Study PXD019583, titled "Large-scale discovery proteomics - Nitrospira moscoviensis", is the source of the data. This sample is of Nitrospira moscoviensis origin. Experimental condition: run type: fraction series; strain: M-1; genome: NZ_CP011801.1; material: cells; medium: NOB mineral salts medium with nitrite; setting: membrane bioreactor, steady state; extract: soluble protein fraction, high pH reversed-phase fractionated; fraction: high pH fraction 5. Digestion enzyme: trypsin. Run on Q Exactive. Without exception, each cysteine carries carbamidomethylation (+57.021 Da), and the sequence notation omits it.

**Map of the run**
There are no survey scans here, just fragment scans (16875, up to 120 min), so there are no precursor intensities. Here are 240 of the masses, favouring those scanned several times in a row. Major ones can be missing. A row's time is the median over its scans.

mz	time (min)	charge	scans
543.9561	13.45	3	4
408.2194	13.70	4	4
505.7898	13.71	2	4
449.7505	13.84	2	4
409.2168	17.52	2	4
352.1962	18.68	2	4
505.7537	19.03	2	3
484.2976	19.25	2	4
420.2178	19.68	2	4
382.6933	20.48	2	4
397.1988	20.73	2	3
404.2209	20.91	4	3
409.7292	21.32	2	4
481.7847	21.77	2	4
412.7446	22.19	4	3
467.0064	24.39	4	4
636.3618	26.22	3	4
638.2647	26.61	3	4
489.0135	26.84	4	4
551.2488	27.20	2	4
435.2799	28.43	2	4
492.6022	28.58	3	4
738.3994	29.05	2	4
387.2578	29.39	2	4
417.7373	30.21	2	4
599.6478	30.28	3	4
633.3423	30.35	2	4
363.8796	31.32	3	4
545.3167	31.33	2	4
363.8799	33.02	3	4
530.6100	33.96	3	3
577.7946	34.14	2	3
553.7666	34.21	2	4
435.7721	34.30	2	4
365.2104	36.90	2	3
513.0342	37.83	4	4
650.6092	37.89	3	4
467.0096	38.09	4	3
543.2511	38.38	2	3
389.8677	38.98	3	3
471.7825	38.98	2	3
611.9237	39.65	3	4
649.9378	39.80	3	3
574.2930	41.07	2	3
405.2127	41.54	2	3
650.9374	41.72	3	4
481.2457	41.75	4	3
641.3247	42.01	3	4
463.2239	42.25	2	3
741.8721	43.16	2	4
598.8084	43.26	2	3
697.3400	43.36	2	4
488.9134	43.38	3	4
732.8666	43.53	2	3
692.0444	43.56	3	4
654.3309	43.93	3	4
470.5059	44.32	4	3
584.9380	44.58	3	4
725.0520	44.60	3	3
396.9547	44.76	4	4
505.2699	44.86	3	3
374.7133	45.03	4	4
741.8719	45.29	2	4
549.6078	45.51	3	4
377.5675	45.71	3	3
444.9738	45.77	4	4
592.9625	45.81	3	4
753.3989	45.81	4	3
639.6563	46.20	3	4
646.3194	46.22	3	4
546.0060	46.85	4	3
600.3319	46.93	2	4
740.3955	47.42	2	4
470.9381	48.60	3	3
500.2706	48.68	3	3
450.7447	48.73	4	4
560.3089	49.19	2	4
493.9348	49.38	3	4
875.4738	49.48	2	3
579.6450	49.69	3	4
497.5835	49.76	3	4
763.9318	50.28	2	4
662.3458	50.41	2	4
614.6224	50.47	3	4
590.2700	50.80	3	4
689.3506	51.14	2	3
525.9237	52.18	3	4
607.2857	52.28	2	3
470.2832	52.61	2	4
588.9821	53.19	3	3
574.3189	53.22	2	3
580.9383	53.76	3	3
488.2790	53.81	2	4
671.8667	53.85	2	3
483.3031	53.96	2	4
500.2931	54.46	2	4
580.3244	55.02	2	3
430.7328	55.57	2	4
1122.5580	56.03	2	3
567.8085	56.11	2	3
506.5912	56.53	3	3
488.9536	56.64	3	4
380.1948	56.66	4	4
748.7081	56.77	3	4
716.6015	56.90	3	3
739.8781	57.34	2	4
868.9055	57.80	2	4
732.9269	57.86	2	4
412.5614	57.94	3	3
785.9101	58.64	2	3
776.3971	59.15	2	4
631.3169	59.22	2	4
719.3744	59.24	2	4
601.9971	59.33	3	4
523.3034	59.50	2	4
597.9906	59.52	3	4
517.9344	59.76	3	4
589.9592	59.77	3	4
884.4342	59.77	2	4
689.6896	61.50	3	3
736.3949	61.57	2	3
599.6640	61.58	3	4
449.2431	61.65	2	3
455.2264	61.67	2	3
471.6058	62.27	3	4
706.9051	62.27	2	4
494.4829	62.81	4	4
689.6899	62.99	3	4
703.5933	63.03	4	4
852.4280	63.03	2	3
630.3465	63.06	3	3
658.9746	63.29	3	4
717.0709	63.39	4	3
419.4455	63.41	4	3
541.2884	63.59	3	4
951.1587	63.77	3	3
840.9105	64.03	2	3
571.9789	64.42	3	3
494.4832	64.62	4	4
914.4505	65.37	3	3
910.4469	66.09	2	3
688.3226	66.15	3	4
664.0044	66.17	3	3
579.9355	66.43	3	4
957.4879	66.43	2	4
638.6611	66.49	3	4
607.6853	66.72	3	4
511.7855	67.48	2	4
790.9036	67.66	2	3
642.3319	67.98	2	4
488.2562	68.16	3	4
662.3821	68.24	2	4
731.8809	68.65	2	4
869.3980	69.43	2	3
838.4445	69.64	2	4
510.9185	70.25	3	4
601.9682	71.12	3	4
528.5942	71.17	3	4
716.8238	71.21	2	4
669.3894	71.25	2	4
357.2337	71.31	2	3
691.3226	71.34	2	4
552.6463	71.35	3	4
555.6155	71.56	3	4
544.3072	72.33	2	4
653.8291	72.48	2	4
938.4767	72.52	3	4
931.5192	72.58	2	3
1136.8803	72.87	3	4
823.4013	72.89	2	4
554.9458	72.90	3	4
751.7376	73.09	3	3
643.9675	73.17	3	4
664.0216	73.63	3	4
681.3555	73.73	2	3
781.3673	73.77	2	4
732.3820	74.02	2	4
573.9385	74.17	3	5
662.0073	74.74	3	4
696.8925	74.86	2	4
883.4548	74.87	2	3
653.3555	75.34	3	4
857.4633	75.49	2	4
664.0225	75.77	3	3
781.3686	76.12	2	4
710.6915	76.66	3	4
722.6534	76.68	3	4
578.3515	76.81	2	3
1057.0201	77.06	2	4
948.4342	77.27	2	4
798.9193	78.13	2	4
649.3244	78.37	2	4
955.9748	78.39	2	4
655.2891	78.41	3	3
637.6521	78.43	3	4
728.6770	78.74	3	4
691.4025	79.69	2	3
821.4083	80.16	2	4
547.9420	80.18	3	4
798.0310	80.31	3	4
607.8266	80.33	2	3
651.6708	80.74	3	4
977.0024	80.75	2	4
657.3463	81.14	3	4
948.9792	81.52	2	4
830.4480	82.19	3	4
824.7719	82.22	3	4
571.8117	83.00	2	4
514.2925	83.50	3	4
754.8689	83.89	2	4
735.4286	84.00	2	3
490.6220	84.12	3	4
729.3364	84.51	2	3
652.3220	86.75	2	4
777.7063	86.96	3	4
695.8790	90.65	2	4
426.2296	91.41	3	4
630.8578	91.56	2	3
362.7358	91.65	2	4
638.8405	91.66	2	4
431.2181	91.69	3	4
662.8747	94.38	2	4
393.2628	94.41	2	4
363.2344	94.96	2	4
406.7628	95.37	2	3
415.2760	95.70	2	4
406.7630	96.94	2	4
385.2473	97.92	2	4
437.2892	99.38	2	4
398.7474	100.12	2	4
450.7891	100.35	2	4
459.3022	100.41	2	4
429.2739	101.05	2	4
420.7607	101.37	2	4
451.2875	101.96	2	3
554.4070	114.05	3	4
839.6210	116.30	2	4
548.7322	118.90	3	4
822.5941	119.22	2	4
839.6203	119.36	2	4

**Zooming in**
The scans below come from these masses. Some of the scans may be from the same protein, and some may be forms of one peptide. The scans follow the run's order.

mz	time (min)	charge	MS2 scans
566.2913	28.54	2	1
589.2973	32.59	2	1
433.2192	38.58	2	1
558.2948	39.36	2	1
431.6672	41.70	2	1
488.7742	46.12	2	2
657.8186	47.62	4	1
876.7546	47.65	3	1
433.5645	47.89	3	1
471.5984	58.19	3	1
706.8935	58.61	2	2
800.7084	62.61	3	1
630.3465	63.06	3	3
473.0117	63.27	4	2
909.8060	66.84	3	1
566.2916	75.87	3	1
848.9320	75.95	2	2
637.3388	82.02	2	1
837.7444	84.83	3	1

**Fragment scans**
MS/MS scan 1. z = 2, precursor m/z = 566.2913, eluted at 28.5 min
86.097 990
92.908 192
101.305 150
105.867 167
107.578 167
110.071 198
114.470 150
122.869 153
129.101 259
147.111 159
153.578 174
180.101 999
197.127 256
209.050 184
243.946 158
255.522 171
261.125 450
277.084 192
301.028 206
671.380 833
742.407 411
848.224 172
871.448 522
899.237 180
Peptide candidates:
* IM(+15.99)EAPTQLGR, probability 90%
Peak assignments:
86.097 990 Imm-L/I
92.908 192 ?
101.305 150 ?
105.867 167 ?
107.578 167 ?
110.071 198 ?
114.470 150 ?
122.869 153 ?
129.101 259 ?
147.111 159 ?
153.578 174 ?
180.101 999 ?
197.127 256 b2-CH4SO
209.050 184 ?
243.946 158 ?
255.522 171 ?
261.125 450 b2
277.084 192 int(M(+15.99)E)
301.028 206 ?
671.380 833 y6
742.407 411 y7
848.224 172 ?
871.448 522 y8
899.237 180 ?

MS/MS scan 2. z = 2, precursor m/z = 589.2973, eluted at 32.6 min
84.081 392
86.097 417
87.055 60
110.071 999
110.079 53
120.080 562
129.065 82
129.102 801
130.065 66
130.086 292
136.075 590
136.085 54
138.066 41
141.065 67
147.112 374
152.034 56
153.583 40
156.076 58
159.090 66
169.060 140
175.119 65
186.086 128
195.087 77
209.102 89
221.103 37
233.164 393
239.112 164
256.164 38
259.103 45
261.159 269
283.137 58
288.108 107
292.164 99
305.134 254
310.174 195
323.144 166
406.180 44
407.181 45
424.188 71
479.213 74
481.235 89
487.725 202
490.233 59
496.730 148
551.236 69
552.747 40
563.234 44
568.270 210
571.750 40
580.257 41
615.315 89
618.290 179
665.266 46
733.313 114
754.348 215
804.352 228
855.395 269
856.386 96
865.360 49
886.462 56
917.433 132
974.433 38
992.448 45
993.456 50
Peptide candidates:
* LFIADQSNNR, probability 99%
Peak assignments:
84.081 392 ?
86.097 417 Imm-L/I
87.055 60 Imm-N
110.071 999 ?
110.079 53 ?
120.080 562 Imm-F
129.065 82 ?
129.102 801 ?
130.065 66 ?
130.086 292 ?
136.075 590 ?
136.085 54 ?
138.066 41 ?
141.065 67 ?
147.112 374 ?
152.034 56 ?
153.583 40 ?
156.076 58 ?
159.090 66 ?
169.060 140 ?
175.119 65 y1
186.086 128 ?
195.087 77 ?
209.102 89 ?
221.103 37 ?
233.164 393 a2
239.112 164 ?
256.164 38 ?
259.103 45 ?
261.159 269 b2
283.137 58 ?
288.108 107 ?
292.164 99 ?
305.134 254 ?
310.174 195 ?
323.144 166 ?
406.180 44 ?
407.181 45 ?
424.188 71 ?
479.213 74 ?
481.235 89 ?
487.725 202 ?
490.233 59 y4
496.730 148 ?
551.236 69 ?
552.747 40 ?
563.234 44 ?
568.270 210 ?
571.750 40 ?
580.257 41 ?
615.315 89 ?
618.290 179 y5
665.266 46 ?
733.313 114 y6
754.348 215 ?
804.352 228 y7
855.395 269 ?
856.386 96 ?
865.360 49 ?
886.462 56 ?
917.433 132 y8
974.433 38 ?
992.448 45 ?
993.456 50 ?

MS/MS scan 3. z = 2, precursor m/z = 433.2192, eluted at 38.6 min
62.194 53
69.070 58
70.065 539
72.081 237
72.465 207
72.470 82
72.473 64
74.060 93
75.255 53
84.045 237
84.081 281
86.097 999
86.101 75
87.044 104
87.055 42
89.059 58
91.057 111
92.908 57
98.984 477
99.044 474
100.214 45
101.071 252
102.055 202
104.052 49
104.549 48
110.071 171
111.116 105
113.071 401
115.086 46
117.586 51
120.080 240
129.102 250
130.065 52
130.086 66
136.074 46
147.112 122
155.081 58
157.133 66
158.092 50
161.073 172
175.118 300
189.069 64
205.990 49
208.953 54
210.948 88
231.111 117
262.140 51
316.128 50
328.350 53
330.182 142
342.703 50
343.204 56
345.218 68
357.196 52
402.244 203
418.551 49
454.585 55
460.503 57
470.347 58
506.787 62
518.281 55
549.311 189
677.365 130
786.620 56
Peptide candidates:
* GMQFGGLR, probability 99%
Peak assignments:
62.194 53 ?
69.070 58 ?
70.065 539 ?
72.081 237 ?
72.465 207 ?
72.470 82 ?
72.473 64 ?
74.060 93 ?
75.255 53 ?
84.045 237 Imm-Q-NH3
84.081 281 ?
86.097 999 Imm-L/I
86.101 75 ?
87.044 104 ?
87.055 42 ?
89.059 58 ?
91.057 111 ?
92.908 57 ?
98.984 477 ?
99.044 474 ?
100.214 45 ?
101.071 252 Imm-Q
102.055 202 ?
104.052 49 Imm-M
104.549 48 ?
110.071 171 ?
111.116 105 ?
113.071 401 ?
115.086 46 ?
117.586 51 ?
120.080 240 Imm-F
129.102 250 ?
130.065 52 ?
130.086 66 ?
136.074 46 ?
147.112 122 ?
155.081 58 ?
157.133 66 ?
158.092 50 y1-NH3
161.073 172 a2
175.118 300 y1
189.069 64 b2
205.990 49 ?
208.953 54 ?
210.948 88 ?
231.111 117 ?
262.140 51 ?
316.128 50 ?
328.350 53 ?
330.182 142 ?
342.703 50 ?
343.204 56 ?
345.218 68 y3
357.196 52 ?
402.244 203 y4
418.551 49 ?
454.585 55 ?
460.503 57 ?
470.347 58 ?
506.787 62 ?
518.281 55 ?
549.311 189 y5
677.365 130 y6
786.620 56 ?

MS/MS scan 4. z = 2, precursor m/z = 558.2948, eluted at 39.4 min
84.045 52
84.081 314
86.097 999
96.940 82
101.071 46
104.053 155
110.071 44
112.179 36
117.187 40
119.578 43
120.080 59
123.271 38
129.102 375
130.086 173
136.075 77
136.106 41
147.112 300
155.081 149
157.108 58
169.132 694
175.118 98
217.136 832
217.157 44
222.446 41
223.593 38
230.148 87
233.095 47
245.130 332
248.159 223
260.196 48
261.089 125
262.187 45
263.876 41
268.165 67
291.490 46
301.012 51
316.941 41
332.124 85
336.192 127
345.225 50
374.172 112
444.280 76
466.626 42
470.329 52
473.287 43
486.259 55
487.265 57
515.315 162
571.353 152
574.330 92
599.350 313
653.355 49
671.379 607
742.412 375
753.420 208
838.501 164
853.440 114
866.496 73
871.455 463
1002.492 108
Against scan 1, the neutral mass is about 15.99 Da lighter. The peaks in common include scan 1's y6, y7 and y8. Shifted by that mass: scan 1's b2 to 245.130.
Peptide candidates:
* IMEAPTQLGR, probability 99%
Peak assignments:
84.045 52 Imm-E-H2O
84.081 314 ?
86.097 999 Imm-L/I
96.940 82 ?
101.071 46 Imm-Q
104.053 155 Imm-M
110.071 44 ?
112.179 36 ?
117.187 40 ?
119.578 43 ?
120.080 59 ?
123.271 38 ?
129.102 375 ?
130.086 173 ?
136.075 77 ?
136.106 41 ?
147.112 300 ?
155.081 149 ?
157.108 58 y1-H2O
169.132 694 ?
175.118 98 y1
217.136 832 a2
217.157 44 ?
222.446 41 ?
223.593 38 ?
230.148 87 ?
233.095 47 int(ME-CO)
245.130 332 b2
248.159 223 ?
260.196 48 ?
261.089 125 int(ME)
262.187 45 ?
263.876 41 ?
268.165 67 ?
291.490 46 ?
301.012 51 ?
316.941 41 ?
332.124 85 int(MEA)
336.192 127 y6 2+
345.225 50 y3
374.172 112 b3
444.280 76 ?
466.626 42 ?
470.329 52 ?
473.287 43 y4
486.259 55 ?
487.265 57 ?
515.315 162 ?
571.353 152 ?
574.330 92 y5
599.350 313 ?
653.355 49 y6-H2O
671.379 607 y6
742.412 375 y7
753.420 208 ?
838.501 164 ?
853.440 114 y8-H2O
866.496 73 ?
871.455 463 y8
1002.492 108 y9

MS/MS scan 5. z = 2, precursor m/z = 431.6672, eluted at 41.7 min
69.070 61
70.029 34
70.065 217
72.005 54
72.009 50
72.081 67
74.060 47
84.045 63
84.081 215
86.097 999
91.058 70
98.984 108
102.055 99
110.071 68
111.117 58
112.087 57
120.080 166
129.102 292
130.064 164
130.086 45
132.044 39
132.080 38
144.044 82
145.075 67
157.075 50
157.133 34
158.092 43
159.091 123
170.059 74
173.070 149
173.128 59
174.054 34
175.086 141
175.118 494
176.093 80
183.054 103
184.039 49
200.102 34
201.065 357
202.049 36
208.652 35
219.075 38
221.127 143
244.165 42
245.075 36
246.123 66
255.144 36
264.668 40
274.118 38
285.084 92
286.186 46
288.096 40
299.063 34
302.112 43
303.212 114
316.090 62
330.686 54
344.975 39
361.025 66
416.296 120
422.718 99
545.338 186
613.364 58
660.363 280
Peptide candidates: no reliable match

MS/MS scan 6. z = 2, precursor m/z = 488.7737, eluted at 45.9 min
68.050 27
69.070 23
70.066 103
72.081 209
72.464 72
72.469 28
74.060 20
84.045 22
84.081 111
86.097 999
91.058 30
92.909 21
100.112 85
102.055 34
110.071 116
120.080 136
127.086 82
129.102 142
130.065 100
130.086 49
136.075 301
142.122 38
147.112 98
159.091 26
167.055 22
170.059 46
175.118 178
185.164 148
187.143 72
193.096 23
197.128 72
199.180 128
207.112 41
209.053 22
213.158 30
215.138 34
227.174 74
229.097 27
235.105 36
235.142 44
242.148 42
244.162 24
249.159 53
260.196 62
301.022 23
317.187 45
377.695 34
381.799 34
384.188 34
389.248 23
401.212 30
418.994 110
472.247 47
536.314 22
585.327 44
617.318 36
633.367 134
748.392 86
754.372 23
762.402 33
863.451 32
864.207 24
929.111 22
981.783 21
Peptide candidates:
* ITEPFLTR, probability 99%
Peak assignments:
68.050 27 ?
69.070 23 ?
70.066 103 Imm-P
72.081 209 ?
72.464 72 ?
72.469 28 ?
74.060 20 Imm-T
84.045 22 Imm-E-H2O
84.081 111 ?
86.097 999 Imm-L/I
91.058 30 ?
92.909 21 ?
100.112 85 ?
102.055 34 Imm-E
110.071 116 ?
120.080 136 Imm-F
127.086 82 ?
129.102 142 ?
130.065 100 ?
130.086 49 ?
136.075 301 ?
142.122 38 ?
147.112 98 ?
159.091 26 ?
167.055 22 ?
170.059 46 ?
175.118 178 y1
185.164 148 ?
187.143 72 a2
193.096 23 ?
197.128 72 b2-H2O
199.180 128 ?
207.112 41 ?
209.053 22 ?
213.158 30 ?
215.138 34 b2
227.174 74 ?
229.097 27 ?
235.105 36 ?
235.142 44 ?
242.148 42 ?
244.162 24 ?
249.159 53 ?
260.196 62 ?
301.022 23 ?
317.187 45 y5 2+
377.695 34 ?
381.799 34 ?
384.188 34 ?
389.248 23 y3
401.212 30 ?
418.994 110 ?
472.247 47 ?
536.314 22 y4
585.327 44 ?
617.318 36 ?
633.367 134 y5
748.392 86 ?
754.372 23 ?
762.402 33 y6
863.451 32 y7
864.207 24 ?
929.111 22 ?
981.783 21 ?

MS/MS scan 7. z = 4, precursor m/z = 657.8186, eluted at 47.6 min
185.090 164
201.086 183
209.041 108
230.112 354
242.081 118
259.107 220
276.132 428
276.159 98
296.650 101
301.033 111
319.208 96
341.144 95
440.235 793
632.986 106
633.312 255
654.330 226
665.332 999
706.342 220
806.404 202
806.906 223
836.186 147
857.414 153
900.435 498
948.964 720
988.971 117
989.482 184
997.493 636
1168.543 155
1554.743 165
Peptide candidates:
* FQSAAEPPSTSLSRPSGICVDAHGR with an M+1 precursor, probability 90%
Peak assignments:
185.090 164 int(PS)
201.086 183 int(AE)
209.041 108 ?
230.112 354 int(SAA)
242.081 118 ?
259.107 220 b2-NH3
276.132 428 b2
276.159 98 ?
296.650 101 ?
301.033 111 ?
319.208 96 ?
341.144 95 ?
440.235 793 y4
632.986 106 y18 3+
633.312 255 ?
654.330 226 y6
665.332 999 y19 3+
706.342 220 y13 2+
806.404 202 y15 2+
806.906 223 y15 2+ isotope
836.186 147 ?
857.414 153 ?
900.435 498 y17 2+
948.964 720 y18 2+
988.971 117 y19-NH3 2+
989.482 184 ?
997.493 636 y19 2+
1168.543 155 y11
1554.743 165 ?

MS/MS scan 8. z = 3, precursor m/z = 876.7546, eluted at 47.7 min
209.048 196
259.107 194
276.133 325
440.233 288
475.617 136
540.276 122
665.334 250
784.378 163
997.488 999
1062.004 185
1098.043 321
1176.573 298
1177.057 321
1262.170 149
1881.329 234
Peptide candidates:
* FQSAAEPPSTSLSRPSGICVDAHGR with an M+1 precursor, probability 60%
Peak assignments:
209.048 196 ?
259.107 194 b2-NH3
276.133 325 b2
440.233 288 y4
475.617 136 ?
540.276 122 ?
665.334 250 ?
784.378 163 ?
997.488 999 y19 2+
1062.004 185 y20 2+
1098.043 321 ?
1176.573 298 y23 2+
1177.057 321 ?
1262.170 149 ?
1881.329 234 ?

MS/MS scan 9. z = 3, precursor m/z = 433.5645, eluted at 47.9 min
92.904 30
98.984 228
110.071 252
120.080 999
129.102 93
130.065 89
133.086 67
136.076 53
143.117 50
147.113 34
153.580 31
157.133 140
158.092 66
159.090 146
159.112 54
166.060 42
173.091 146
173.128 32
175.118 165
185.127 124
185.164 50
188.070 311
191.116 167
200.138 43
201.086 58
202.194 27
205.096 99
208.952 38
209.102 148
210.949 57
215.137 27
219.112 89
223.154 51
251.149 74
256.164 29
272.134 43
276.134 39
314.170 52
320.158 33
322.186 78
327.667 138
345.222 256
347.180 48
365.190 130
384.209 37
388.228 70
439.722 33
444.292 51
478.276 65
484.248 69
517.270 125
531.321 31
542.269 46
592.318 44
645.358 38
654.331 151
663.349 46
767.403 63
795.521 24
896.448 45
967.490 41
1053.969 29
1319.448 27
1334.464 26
Peptide candidates:
* FALAELHEVNR, probability 99%
Peak assignments:
92.904 30 ?
98.984 228 ?
110.071 252 Imm-H
120.080 999 Imm-F
129.102 93 ?
130.065 89 ?
133.086 67 ?
136.076 53 ?
143.117 50 ?
147.113 34 ?
153.580 31 ?
157.133 140 int(AL-CO)
158.092 66 y1-NH3
159.090 146 ?
159.112 54 ?
166.060 42 ?
173.091 146 int(AE-CO)
173.128 32 ?
175.118 165 y1
185.127 124 int(AL)
185.164 50 ?
188.070 311 ?
191.116 167 a2
200.138 43 ?
201.086 58 int(AE)
202.194 27 ?
205.096 99 ?
208.952 38 ?
209.102 148 ?
210.949 57 ?
215.137 27 ?
219.112 89 b2
223.154 51 int(LH-CO)
251.149 74 int(LH)
256.164 29 int(ALA)
272.134 43 y2-NH3
276.134 39 ?
314.170 52 int(LAE)
320.158 33 ?
322.186 78 ?
327.667 138 y5 2+
345.222 256 ?
347.180 48 ?
365.190 130 ?
384.209 37 y6 2+
388.228 70 y3
439.722 33 y7-H2O 2+
444.292 51 ?
478.276 65 ?
484.248 69 y8 2+
517.270 125 y4
531.321 31 ?
542.269 46 ?
592.318 44 ?
645.358 38 b6
654.331 151 y5
663.349 46 ?
767.403 63 ?
795.521 24 ?
896.448 45 y7
967.490 41 y8
1053.969 29 ?
1319.448 27 ?
1334.464 26 ?
Likely interfering peptide: AHLYGLNSVGLR, charge 3, m/z 433.91; its peaks: b2 209.102, b3 322.186, y3 345.222, y4 444.292, y5 531.321, b5 542.269

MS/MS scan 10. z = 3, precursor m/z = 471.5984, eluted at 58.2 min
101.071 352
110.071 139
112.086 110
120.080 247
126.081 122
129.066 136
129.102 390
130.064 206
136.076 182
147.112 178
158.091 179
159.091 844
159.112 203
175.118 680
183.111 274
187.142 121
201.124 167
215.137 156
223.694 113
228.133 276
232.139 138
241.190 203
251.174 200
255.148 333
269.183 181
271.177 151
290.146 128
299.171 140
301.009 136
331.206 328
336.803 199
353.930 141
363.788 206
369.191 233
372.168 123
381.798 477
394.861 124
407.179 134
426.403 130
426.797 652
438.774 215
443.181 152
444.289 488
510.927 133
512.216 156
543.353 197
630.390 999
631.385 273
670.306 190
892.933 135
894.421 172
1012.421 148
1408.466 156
Peptide candidates:
* VQAENQLSVLVGR, probability 99%
Peak assignments:
101.071 352 Imm-Q
110.071 139 ?
112.086 110 Imm-R-NH3
120.080 247 ?
126.081 122 ?
129.066 136 ?
129.102 390 ?
130.064 206 ?
136.076 182 ?
147.112 178 ?
158.091 179 y1-NH3
159.091 844 ?
159.112 203 ?
175.118 680 y1
183.111 274 ?
187.142 121 ?
201.124 167 ?
215.137 156 ?
223.694 113 ?
228.133 276 b2
232.139 138 y2
241.190 203 ?
251.174 200 ?
255.148 333 ?
269.183 181 ?
271.177 151 a3
290.146 128 ?
299.171 140 b3
301.009 136 ?
331.206 328 y3
336.803 199 ?
353.930 141 ?
363.788 206 ?
369.191 233 ?
372.168 123 ?
381.798 477 ?
394.861 124 ?
407.179 134 ?
426.403 130 ?
426.797 652 ?
438.774 215 ?
443.181 152 ?
444.289 488 y4
510.927 133 ?
512.216 156 ?
543.353 197 y5
630.390 999 y6
631.385 273 ?
670.306 190 b6
892.933 135 ?
894.421 172 ?
1012.421 148 ?
1408.466 156 ?

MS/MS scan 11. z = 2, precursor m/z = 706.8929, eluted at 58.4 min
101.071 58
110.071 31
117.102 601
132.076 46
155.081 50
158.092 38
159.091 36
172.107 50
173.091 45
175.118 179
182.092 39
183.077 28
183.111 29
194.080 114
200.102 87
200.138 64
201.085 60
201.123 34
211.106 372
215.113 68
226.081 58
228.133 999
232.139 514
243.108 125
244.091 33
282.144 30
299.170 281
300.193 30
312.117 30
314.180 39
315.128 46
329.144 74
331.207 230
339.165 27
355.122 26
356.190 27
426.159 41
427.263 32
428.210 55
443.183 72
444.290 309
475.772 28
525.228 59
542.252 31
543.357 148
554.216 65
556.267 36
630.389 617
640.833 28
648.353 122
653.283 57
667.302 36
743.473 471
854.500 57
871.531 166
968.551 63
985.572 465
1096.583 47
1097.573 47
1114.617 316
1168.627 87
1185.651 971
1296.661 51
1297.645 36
The same neutral mass as scan 10, in a different charge state and at about the same time. The peaks in common include that scan's b2, b3, y1, y2, y3, y4, y5 and y6.
Peptide candidates:
* VQAENQLSVLVGR, probability 99%
Peak assignments:
101.071 58 Imm-Q
110.071 31 ?
117.102 601 ?
132.076 46 ?
155.081 50 ?
158.092 38 y1-NH3
159.091 36 ?
172.107 50 int(QA-CO)
173.091 45 int(AE-CO)
175.118 179 y1
182.092 39 ?
183.077 28 int(AE-H2O)
183.111 29 int(LS-H2O)
194.080 114 ?
200.102 87 int(QA)
200.138 64 a2
201.085 60 int(AE)
201.123 34 int(LS)
211.106 372 b2-NH3
215.113 68 y2-NH3
226.081 58 int(EN-H2O)
228.133 999 b2
232.139 514 y2
243.108 125 int(NQ)
244.091 33 int(EN)
282.144 30 b3-NH3
299.170 281 b3
300.193 30 int(LSV)
312.117 30 ?
314.180 39 y3-NH3
315.128 46 int(AEN)
329.144 74 int(QAE)
331.207 230 y3
339.165 27 ?
355.122 26 ?
356.190 27 int(NQL)
426.159 41 ?
427.263 32 y4-NH3
428.210 55 b4
443.183 72 int(QAEN)
444.290 309 y4
475.772 28 ?
525.228 59 b5-NH3
542.252 31 b5
543.357 148 y5
554.216 65 ?
556.267 36 ?
630.389 617 y6
640.833 28 ?
648.353 122 y12-H2O 2+
653.283 57 b6-NH3
667.302 36 ?
743.473 471 y7
854.500 57 y8-NH3
871.531 166 y8
968.551 63 y9-NH3
985.572 465 y9
1096.583 47 ?
1097.573 47 ?
1114.617 316 y10
1168.627 87 y11-NH3
1185.651 971 y11
1296.661 51 ?
1297.645 36 ?

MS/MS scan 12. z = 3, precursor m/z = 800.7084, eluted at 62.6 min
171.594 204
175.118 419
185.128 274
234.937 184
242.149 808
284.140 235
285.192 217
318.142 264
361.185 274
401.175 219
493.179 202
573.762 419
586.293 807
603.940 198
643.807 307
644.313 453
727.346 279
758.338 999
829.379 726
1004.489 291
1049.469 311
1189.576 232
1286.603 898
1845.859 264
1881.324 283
Peptide candidates:
* SWTIHTLAGTGEPGYAGDGGPAER, probability 90%
Peak assignments:
171.594 204 ?
175.118 419 y1
185.128 274 int(LA)
234.937 184 ?
242.149 808 int(LAG)
284.140 235 ?
285.192 217 ?
318.142 264 int(PGY)
361.185 274 ?
401.175 219 ?
493.179 202 ?
573.762 419 y12 2+
586.293 807 y6
603.940 198 ?
643.807 307 ?
644.313 453 ?
727.346 279 ?
758.338 999 y8
829.379 726 y9
1004.489 291 ?
1049.469 311 y11
1189.576 232 ?
1286.603 898 ?
1845.859 264 ?
1881.324 283 ?

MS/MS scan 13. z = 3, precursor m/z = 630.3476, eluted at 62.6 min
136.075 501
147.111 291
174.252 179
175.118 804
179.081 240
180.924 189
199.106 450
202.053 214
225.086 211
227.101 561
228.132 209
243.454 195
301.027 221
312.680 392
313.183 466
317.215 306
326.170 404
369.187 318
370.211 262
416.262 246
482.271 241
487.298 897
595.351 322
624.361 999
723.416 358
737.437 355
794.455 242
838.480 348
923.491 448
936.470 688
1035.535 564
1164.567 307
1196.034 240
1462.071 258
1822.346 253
Peptide candidates:
* RPDLLQAEQTLHAAVAR, probability 99%
Peak assignments:
136.075 501 ?
147.111 291 ?
174.252 179 ?
175.118 804 y1
179.081 240 ?
180.924 189 ?
199.106 450 ?
202.053 214 ?
225.086 211 ?
227.101 561 ?
228.132 209 ?
243.454 195 ?
301.027 221 ?
312.680 392 y6 2+
313.183 466 ?
317.215 306 ?
326.170 404 int(PDL)
369.187 318 b3
370.211 262 ?
416.262 246 y4
482.271 241 b4
487.298 897 y5
595.351 322 b5
624.361 999 y6
723.416 358 b6
737.437 355 y7
794.455 242 b7
838.480 348 y8
923.491 448 b8
936.470 688 ?
1035.535 564 ?
1164.567 307 ?
1196.034 240 ?
1462.071 258 ?
1822.346 253 ?

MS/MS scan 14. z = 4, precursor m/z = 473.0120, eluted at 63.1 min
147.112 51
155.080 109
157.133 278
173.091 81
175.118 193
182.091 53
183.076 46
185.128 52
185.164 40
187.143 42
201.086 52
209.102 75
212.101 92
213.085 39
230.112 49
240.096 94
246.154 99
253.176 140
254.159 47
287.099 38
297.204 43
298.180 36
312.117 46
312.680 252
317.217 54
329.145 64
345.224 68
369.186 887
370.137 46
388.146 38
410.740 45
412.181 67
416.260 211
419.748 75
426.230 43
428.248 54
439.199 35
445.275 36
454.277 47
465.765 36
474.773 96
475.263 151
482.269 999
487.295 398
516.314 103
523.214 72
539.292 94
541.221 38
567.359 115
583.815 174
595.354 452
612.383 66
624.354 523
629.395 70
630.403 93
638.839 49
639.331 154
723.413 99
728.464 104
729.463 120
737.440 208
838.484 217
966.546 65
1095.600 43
The same neutral mass as scan 13, at another charge and at about the same time. Shared peaks include that scan's b6, y1, y4, y5, y6, y6 2+, y7 and y8.
Peptide candidates:
* RPDLLQAEQTLHAAVAR, probability 99%
Peak assignments:
147.112 51 ?
155.080 109 ?
157.133 278 ?
173.091 81 int(AE-CO)
175.118 193 y1
182.091 53 ?
183.076 46 int(AE-H2O)
185.128 52 ?
185.164 40 ?
187.143 42 ?
201.086 52 int(AE)
209.102 75 int(HA)
212.101 92 int(QT-H2O)
213.085 39 int(PD)
230.112 49 int(QT)
240.096 94 ?
246.154 99 y2
253.176 140 ?
254.159 47 b2
287.099 38 ?
297.204 43 ?
298.180 36 b5 2+
312.117 46 ?
312.680 252 y6 2+
317.217 54 ?
329.145 64 int(QAE)
345.224 68 y3
369.186 887 b3
370.137 46 ?
388.146 38 ?
410.740 45 y8-H2O 2+
412.181 67 ?
416.260 211 y4
419.748 75 y8 2+
426.230 43 ?
428.248 54 ?
439.199 35 ?
445.275 36 ?
454.277 47 a4
465.765 36 ?
474.773 96 y9-H2O 2+
475.263 151 y9-NH3 2+
482.269 999 b4
487.295 398 y5
516.314 103 ?
523.214 72 ?
539.292 94 y10-H2O 2+
541.221 38 ?
567.359 115 a5
583.815 174 y11 2+
595.354 452 b5
612.383 66 ?
624.354 523 y6
629.395 70 ?
630.403 93 ?
638.839 49 y12-H2O 2+
639.331 154 y12-NH3 2+
723.413 99 b6
728.464 104 ?
729.463 120 ?
737.440 208 y7
838.484 217 y8
966.546 65 y9
1095.600 43 ?

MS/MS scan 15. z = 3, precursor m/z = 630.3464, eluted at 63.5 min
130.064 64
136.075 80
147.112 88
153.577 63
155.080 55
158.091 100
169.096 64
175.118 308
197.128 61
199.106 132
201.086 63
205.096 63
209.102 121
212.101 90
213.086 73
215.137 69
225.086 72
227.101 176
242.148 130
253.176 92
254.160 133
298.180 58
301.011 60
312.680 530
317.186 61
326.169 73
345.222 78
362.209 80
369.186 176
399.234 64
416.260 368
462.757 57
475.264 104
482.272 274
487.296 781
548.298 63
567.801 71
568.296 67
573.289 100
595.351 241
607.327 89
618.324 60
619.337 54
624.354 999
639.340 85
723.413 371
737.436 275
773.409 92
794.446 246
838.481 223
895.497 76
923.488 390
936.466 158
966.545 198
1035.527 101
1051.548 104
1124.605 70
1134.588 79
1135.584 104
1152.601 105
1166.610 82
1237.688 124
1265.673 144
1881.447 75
Same neutral mass as scan 14, in a different charge state and at about the same time. Shared peaks include that scan's y3, y4, y5, y6, y6 2+, y7, y8 and y9.
Peptide candidates:
* RPDLLQAEQTLHAAVAR, probability 99%
Peak assignments:
130.064 64 ?
136.075 80 ?
147.112 88 ?
153.577 63 ?
155.080 55 ?
158.091 100 y1-NH3
169.096 64 ?
175.118 308 y1
197.128 61 int(TL-H2O)
199.106 132 ?
201.086 63 int(AE)
205.096 63 ?
209.102 121 int(HA)
212.101 90 ?
213.086 73 int(PD)
215.137 69 int(TL)
225.086 72 ?
227.101 176 ?
242.148 130 int(LQ)
253.176 92 ?
254.160 133 b2
298.180 58 b5 2+
301.011 60 ?
312.680 530 y6 2+
317.186 61 ?
326.169 73 int(PDL)
345.222 78 y3
362.209 80 b6 2+
369.186 176 b3
399.234 64 y4-NH3
416.260 368 y4
462.757 57 ?
475.264 104 y9-NH3 2+
482.272 274 b4
487.296 781 y5
548.298 63 y10 2+
567.801 71 b10-H2O 2+
568.296 67 ?
573.289 100 ?
595.351 241 b5
607.327 89 y6-NH3
618.324 60 ?
619.337 54 ?
624.354 999 y6
639.340 85 ?
723.413 371 b6
737.436 275 y7
773.409 92 ?
794.446 246 b7
838.481 223 y8
895.497 76 a8
923.488 390 b8
936.466 158 ?
966.545 198 y9
1035.527 101 ?
1051.548 104 b9
1124.605 70 a10
1134.588 79 b10-H2O
1135.584 104 b10-H2O isotope
1152.601 105 b10
1166.610 82 y11
1237.688 124 a11
1265.673 144 b11
1881.447 75 ?

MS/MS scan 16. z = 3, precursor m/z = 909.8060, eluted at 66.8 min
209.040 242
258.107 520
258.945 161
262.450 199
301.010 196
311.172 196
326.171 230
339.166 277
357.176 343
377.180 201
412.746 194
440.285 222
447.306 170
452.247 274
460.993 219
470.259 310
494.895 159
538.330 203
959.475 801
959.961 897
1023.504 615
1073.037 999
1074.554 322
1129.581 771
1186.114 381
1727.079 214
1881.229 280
Peptide candidates:
* EGAVLIVQGGCIESTGRPSQTVEALR, probability 90%
Peak assignments:
209.040 242 ?
258.107 520 b3
258.945 161 ?
262.450 199 ?
301.010 196 ?
311.172 196 ?
326.171 230 ?
339.166 277 b4-H2O
357.176 343 b4
377.180 201 ?
412.746 194 ?
440.285 222 ?
447.306 170 ?
452.247 274 y8 2+
460.993 219 ?
470.259 310 b5
494.895 159 ?
538.330 203 ?
959.475 801 y18 2+
959.961 897 ?
1023.504 615 y19 2+
1073.037 999 y20 2+
1074.554 322 ?
1129.581 771 y21 2+
1186.114 381 y22 2+
1727.079 214 ?
1881.229 280 ?

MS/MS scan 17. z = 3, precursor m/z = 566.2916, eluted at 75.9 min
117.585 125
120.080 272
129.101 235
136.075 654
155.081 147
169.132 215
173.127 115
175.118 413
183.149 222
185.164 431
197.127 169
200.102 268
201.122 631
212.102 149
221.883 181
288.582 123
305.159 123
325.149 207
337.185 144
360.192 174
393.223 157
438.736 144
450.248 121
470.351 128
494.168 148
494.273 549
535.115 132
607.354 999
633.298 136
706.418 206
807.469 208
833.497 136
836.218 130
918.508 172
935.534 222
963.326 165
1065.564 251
Peptide candidates:
* QAAAQYEQTVLTAFR, probability 99%
Peak assignments:
117.585 125 ?
120.080 272 Imm-F
129.101 235 ?
136.075 654 Imm-Y
155.081 147 ?
169.132 215 ?
173.127 115 int(TV-CO)
175.118 413 y1
183.149 222 ?
185.164 431 ?
197.127 169 ?
200.102 268 b2
201.122 631 int(TV)
212.102 149 ?
221.883 181 ?
288.582 123 ?
305.159 123 y2-NH3
325.149 207 b4-NH3
337.185 144 ?
360.192 174 ?
393.223 157 y3
438.736 144 ?
450.248 121 ?
470.351 128 ?
494.168 148 ?
494.273 549 y4
535.115 132 ?
607.354 999 y5
633.298 136 b6
706.418 206 y6
807.469 208 y7
833.497 136 ?
836.218 130 ?
918.508 172 y8-NH3
935.534 222 y8
963.326 165 ?
1065.564 251 ?

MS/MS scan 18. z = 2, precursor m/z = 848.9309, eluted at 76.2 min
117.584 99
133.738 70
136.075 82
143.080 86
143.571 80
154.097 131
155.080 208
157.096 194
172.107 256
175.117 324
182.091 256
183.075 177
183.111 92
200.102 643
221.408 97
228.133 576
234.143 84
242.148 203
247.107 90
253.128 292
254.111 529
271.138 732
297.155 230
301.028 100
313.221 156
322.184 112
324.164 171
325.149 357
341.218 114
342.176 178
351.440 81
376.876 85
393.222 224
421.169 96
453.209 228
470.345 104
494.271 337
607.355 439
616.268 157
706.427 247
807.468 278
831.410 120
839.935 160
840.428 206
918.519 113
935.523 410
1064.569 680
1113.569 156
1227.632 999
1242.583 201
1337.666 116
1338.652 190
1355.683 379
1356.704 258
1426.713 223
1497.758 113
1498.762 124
The same neutral mass as scan 17, in a different charge state and at about the same time. The peaks in common include that scan's b2, y1, y3, y4, y5, y6, y7 and y8.
Peptide candidates:
* QAAAQYEQTVLTAFR, probability 99%
Peak assignments:
117.584 99 ?
133.738 70 ?
136.075 82 Imm-Y
143.080 86 int(AA)
143.571 80 ?
154.097 131 ?
155.080 208 ?
157.096 194 ?
172.107 256 a2
175.117 324 y1
182.091 256 b2-H2O
183.075 177 b2-NH3
183.111 92 ?
200.102 643 b2
221.408 97 ?
228.133 576 ?
234.143 84 ?
242.148 203 ?
247.107 90 ?
253.128 292 b3-H2O
254.111 529 b3-NH3
271.138 732 b3
297.155 230 ?
301.028 100 ?
313.221 156 ?
322.184 112 y2
324.164 171 b4-H2O
325.149 357 b4-NH3
341.218 114 ?
342.176 178 b4
351.440 81 ?
376.876 85 ?
393.222 224 y3
421.169 96 int(QYE)
453.209 228 b5-NH3
470.345 104 ?
494.271 337 y4
607.355 439 y5
616.268 157 b6-NH3
706.427 247 y6
807.468 278 y7
831.410 120 ?
839.935 160 parent-H2O 2+
840.428 206 parent-NH3 2+
918.519 113 ?
935.523 410 y8
1064.569 680 y9
1113.569 156 ?
1227.632 999 y10
1242.583 201 ?
1337.666 116 y11-H2O
1338.652 190 y11-NH3
1355.683 379 y11
1356.704 258 ?
1426.713 223 y12
1497.758 113 y13
1498.762 124 y13 isotope

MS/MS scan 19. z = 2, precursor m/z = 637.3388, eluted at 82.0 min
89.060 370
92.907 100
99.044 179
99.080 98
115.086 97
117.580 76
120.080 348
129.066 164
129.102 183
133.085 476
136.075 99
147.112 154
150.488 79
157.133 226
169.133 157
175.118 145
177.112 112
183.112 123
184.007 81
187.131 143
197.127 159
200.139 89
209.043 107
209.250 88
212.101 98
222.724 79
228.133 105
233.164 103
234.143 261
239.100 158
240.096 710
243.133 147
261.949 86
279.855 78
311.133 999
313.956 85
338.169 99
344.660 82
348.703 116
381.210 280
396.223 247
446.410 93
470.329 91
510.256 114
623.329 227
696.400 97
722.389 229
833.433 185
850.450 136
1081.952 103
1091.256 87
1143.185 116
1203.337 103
Peptide candidates:
* (-17.03)-QQAIQVLEFSK, probability 99%
Peak assignments:
89.060 370 ?
92.907 100 ?
99.044 179 ?
99.080 98 ?
115.086 97 ?
117.580 76 ?
120.080 348 Imm-F
129.066 164 ?
129.102 183 y1-H2O
133.085 476 ?
136.075 99 ?
147.112 154 y1
150.488 79 ?
157.133 226 ?
169.133 157 ?
175.118 145 ?
177.112 112 ?
183.112 123 ?
184.007 81 ?
187.131 143 ?
197.127 159 ?
200.139 89 ?
209.043 107 ?
209.250 88 ?
212.101 98 a2
222.724 79 ?
228.133 105 ?
233.164 103 ?
234.143 261 y2
239.100 158 ?
240.096 710 b2
243.133 147 ?
261.949 86 ?
279.855 78 ?
311.133 999 b3
313.956 85 ?
338.169 99 ?
344.660 82 ?
348.703 116 ?
381.210 280 y3
396.223 247 ?
446.410 93 ?
470.329 91 ?
510.256 114 y4
623.329 227 y5
696.400 97 ?
722.389 229 ?
833.433 185 y7-NH3
850.450 136 ?
1081.952 103 ?
1091.256 87 ?
1143.185 116 ?
1203.337 103 ?

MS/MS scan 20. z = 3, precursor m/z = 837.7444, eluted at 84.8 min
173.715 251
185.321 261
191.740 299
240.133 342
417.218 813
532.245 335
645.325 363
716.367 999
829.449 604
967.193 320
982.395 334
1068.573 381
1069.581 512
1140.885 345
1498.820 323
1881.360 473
Peptide candidates:
* FLGDGGPADQAGLNEPAALALDGQGR with an M+1 precursor, probability 60%
Peak assignments:
173.715 251 ?
185.321 261 ?
191.740 299 ?
240.133 342 int(PAA)
417.218 813 y4
532.245 335 y5
645.325 363 y6
716.367 999 y7
829.449 604 y8
967.193 320 ?
982.395 334 ?
1068.573 381 y11
1069.581 512 y11 isotope
1140.885 345 ?
1498.820 323 ?
1881.360 473 ?

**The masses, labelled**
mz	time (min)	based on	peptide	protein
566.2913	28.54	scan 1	IM(+15.99)EAPTQLGR	Transporter (A0A0K2GAS0)
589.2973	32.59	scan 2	LFIADQSNNR	Teneurin NHL domain-containing protein (A0A0K2G8J4)
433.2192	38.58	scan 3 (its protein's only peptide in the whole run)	GMQFGGLR	pyrB (rests on one peptide)
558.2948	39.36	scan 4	IMEAPTQLGR	Transporter (A0A0K2GAS0)
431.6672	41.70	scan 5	no label	-
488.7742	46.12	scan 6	ITEPFLTR	pheS
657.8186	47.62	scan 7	FQSAAEPPSTSLSRPSGICVDAHGR with an M+1 precursor	Teneurin NHL domain-containing protein (A0A0K2G8J4)
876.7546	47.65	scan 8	FQSAAEPPSTSLSRPSGICVDAHGR with an M+1 precursor (uncertain)	Teneurin NHL domain-containing protein (A0A0K2G8J4), if the peptide is right
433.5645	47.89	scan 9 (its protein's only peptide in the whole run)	FALAELHEVNR	Uncharacterized protein (A0A0K2GJV5) (rests on one peptide)
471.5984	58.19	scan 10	VQAENQLSVLVGR	ttgC
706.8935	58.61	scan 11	VQAENQLSVLVGR	ttgC
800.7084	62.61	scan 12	SWTIHTLAGTGEPGYAGDGGPAER	Teneurin NHL domain-containing protein (A0A0K2G8J4)
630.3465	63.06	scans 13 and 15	RPDLLQAEQTLHAAVAR	ttgC
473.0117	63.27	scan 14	RPDLLQAEQTLHAAVAR	ttgC
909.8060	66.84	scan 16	EGAVLIVQGGCIESTGRPSQTVEALR	pheS
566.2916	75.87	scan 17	QAAAQYEQTVLTAFR	ttgC
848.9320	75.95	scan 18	QAAAQYEQTVLTAFR	ttgC
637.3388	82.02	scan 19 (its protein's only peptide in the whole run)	(-17.03)-QQAIQVLEFSK	DUF433 domain-containing protein (A0A0K2GGN7) (rests on one peptide)
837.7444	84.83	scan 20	FLGDGGPADQAGLNEPAALALDGQGR with an M+1 precursor (uncertain)	Teneurin NHL domain-containing protein (A0A0K2G8J4), if the peptide is right

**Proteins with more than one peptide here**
- Scans 2, 7 and 12: 3 peptides of Teneurin NHL domain-containing protein (NITMOv2_0861, A0A0K2G8J4). These scans cover residues 14-37, 221-230 and 309-333 of its 407 residues. Scans 8 and 20 may belong here too.
- Scans 6 and 16: 2 peptides of Phenylalanine--tRNA ligase alpha subunit (pheS, A0A0K2G826). These scans cover residues 129-154 and 322-329 of its 521 residues.
- Scans 10, 11, 13, 14, 15, 17 and 18: 3 peptides of RND efflux system, outer membrane factor lipoprotein (ttgC, A0A0K2G6B8). These scans cover residues 243-255, 287-303 and 368-382 of its 478 residues.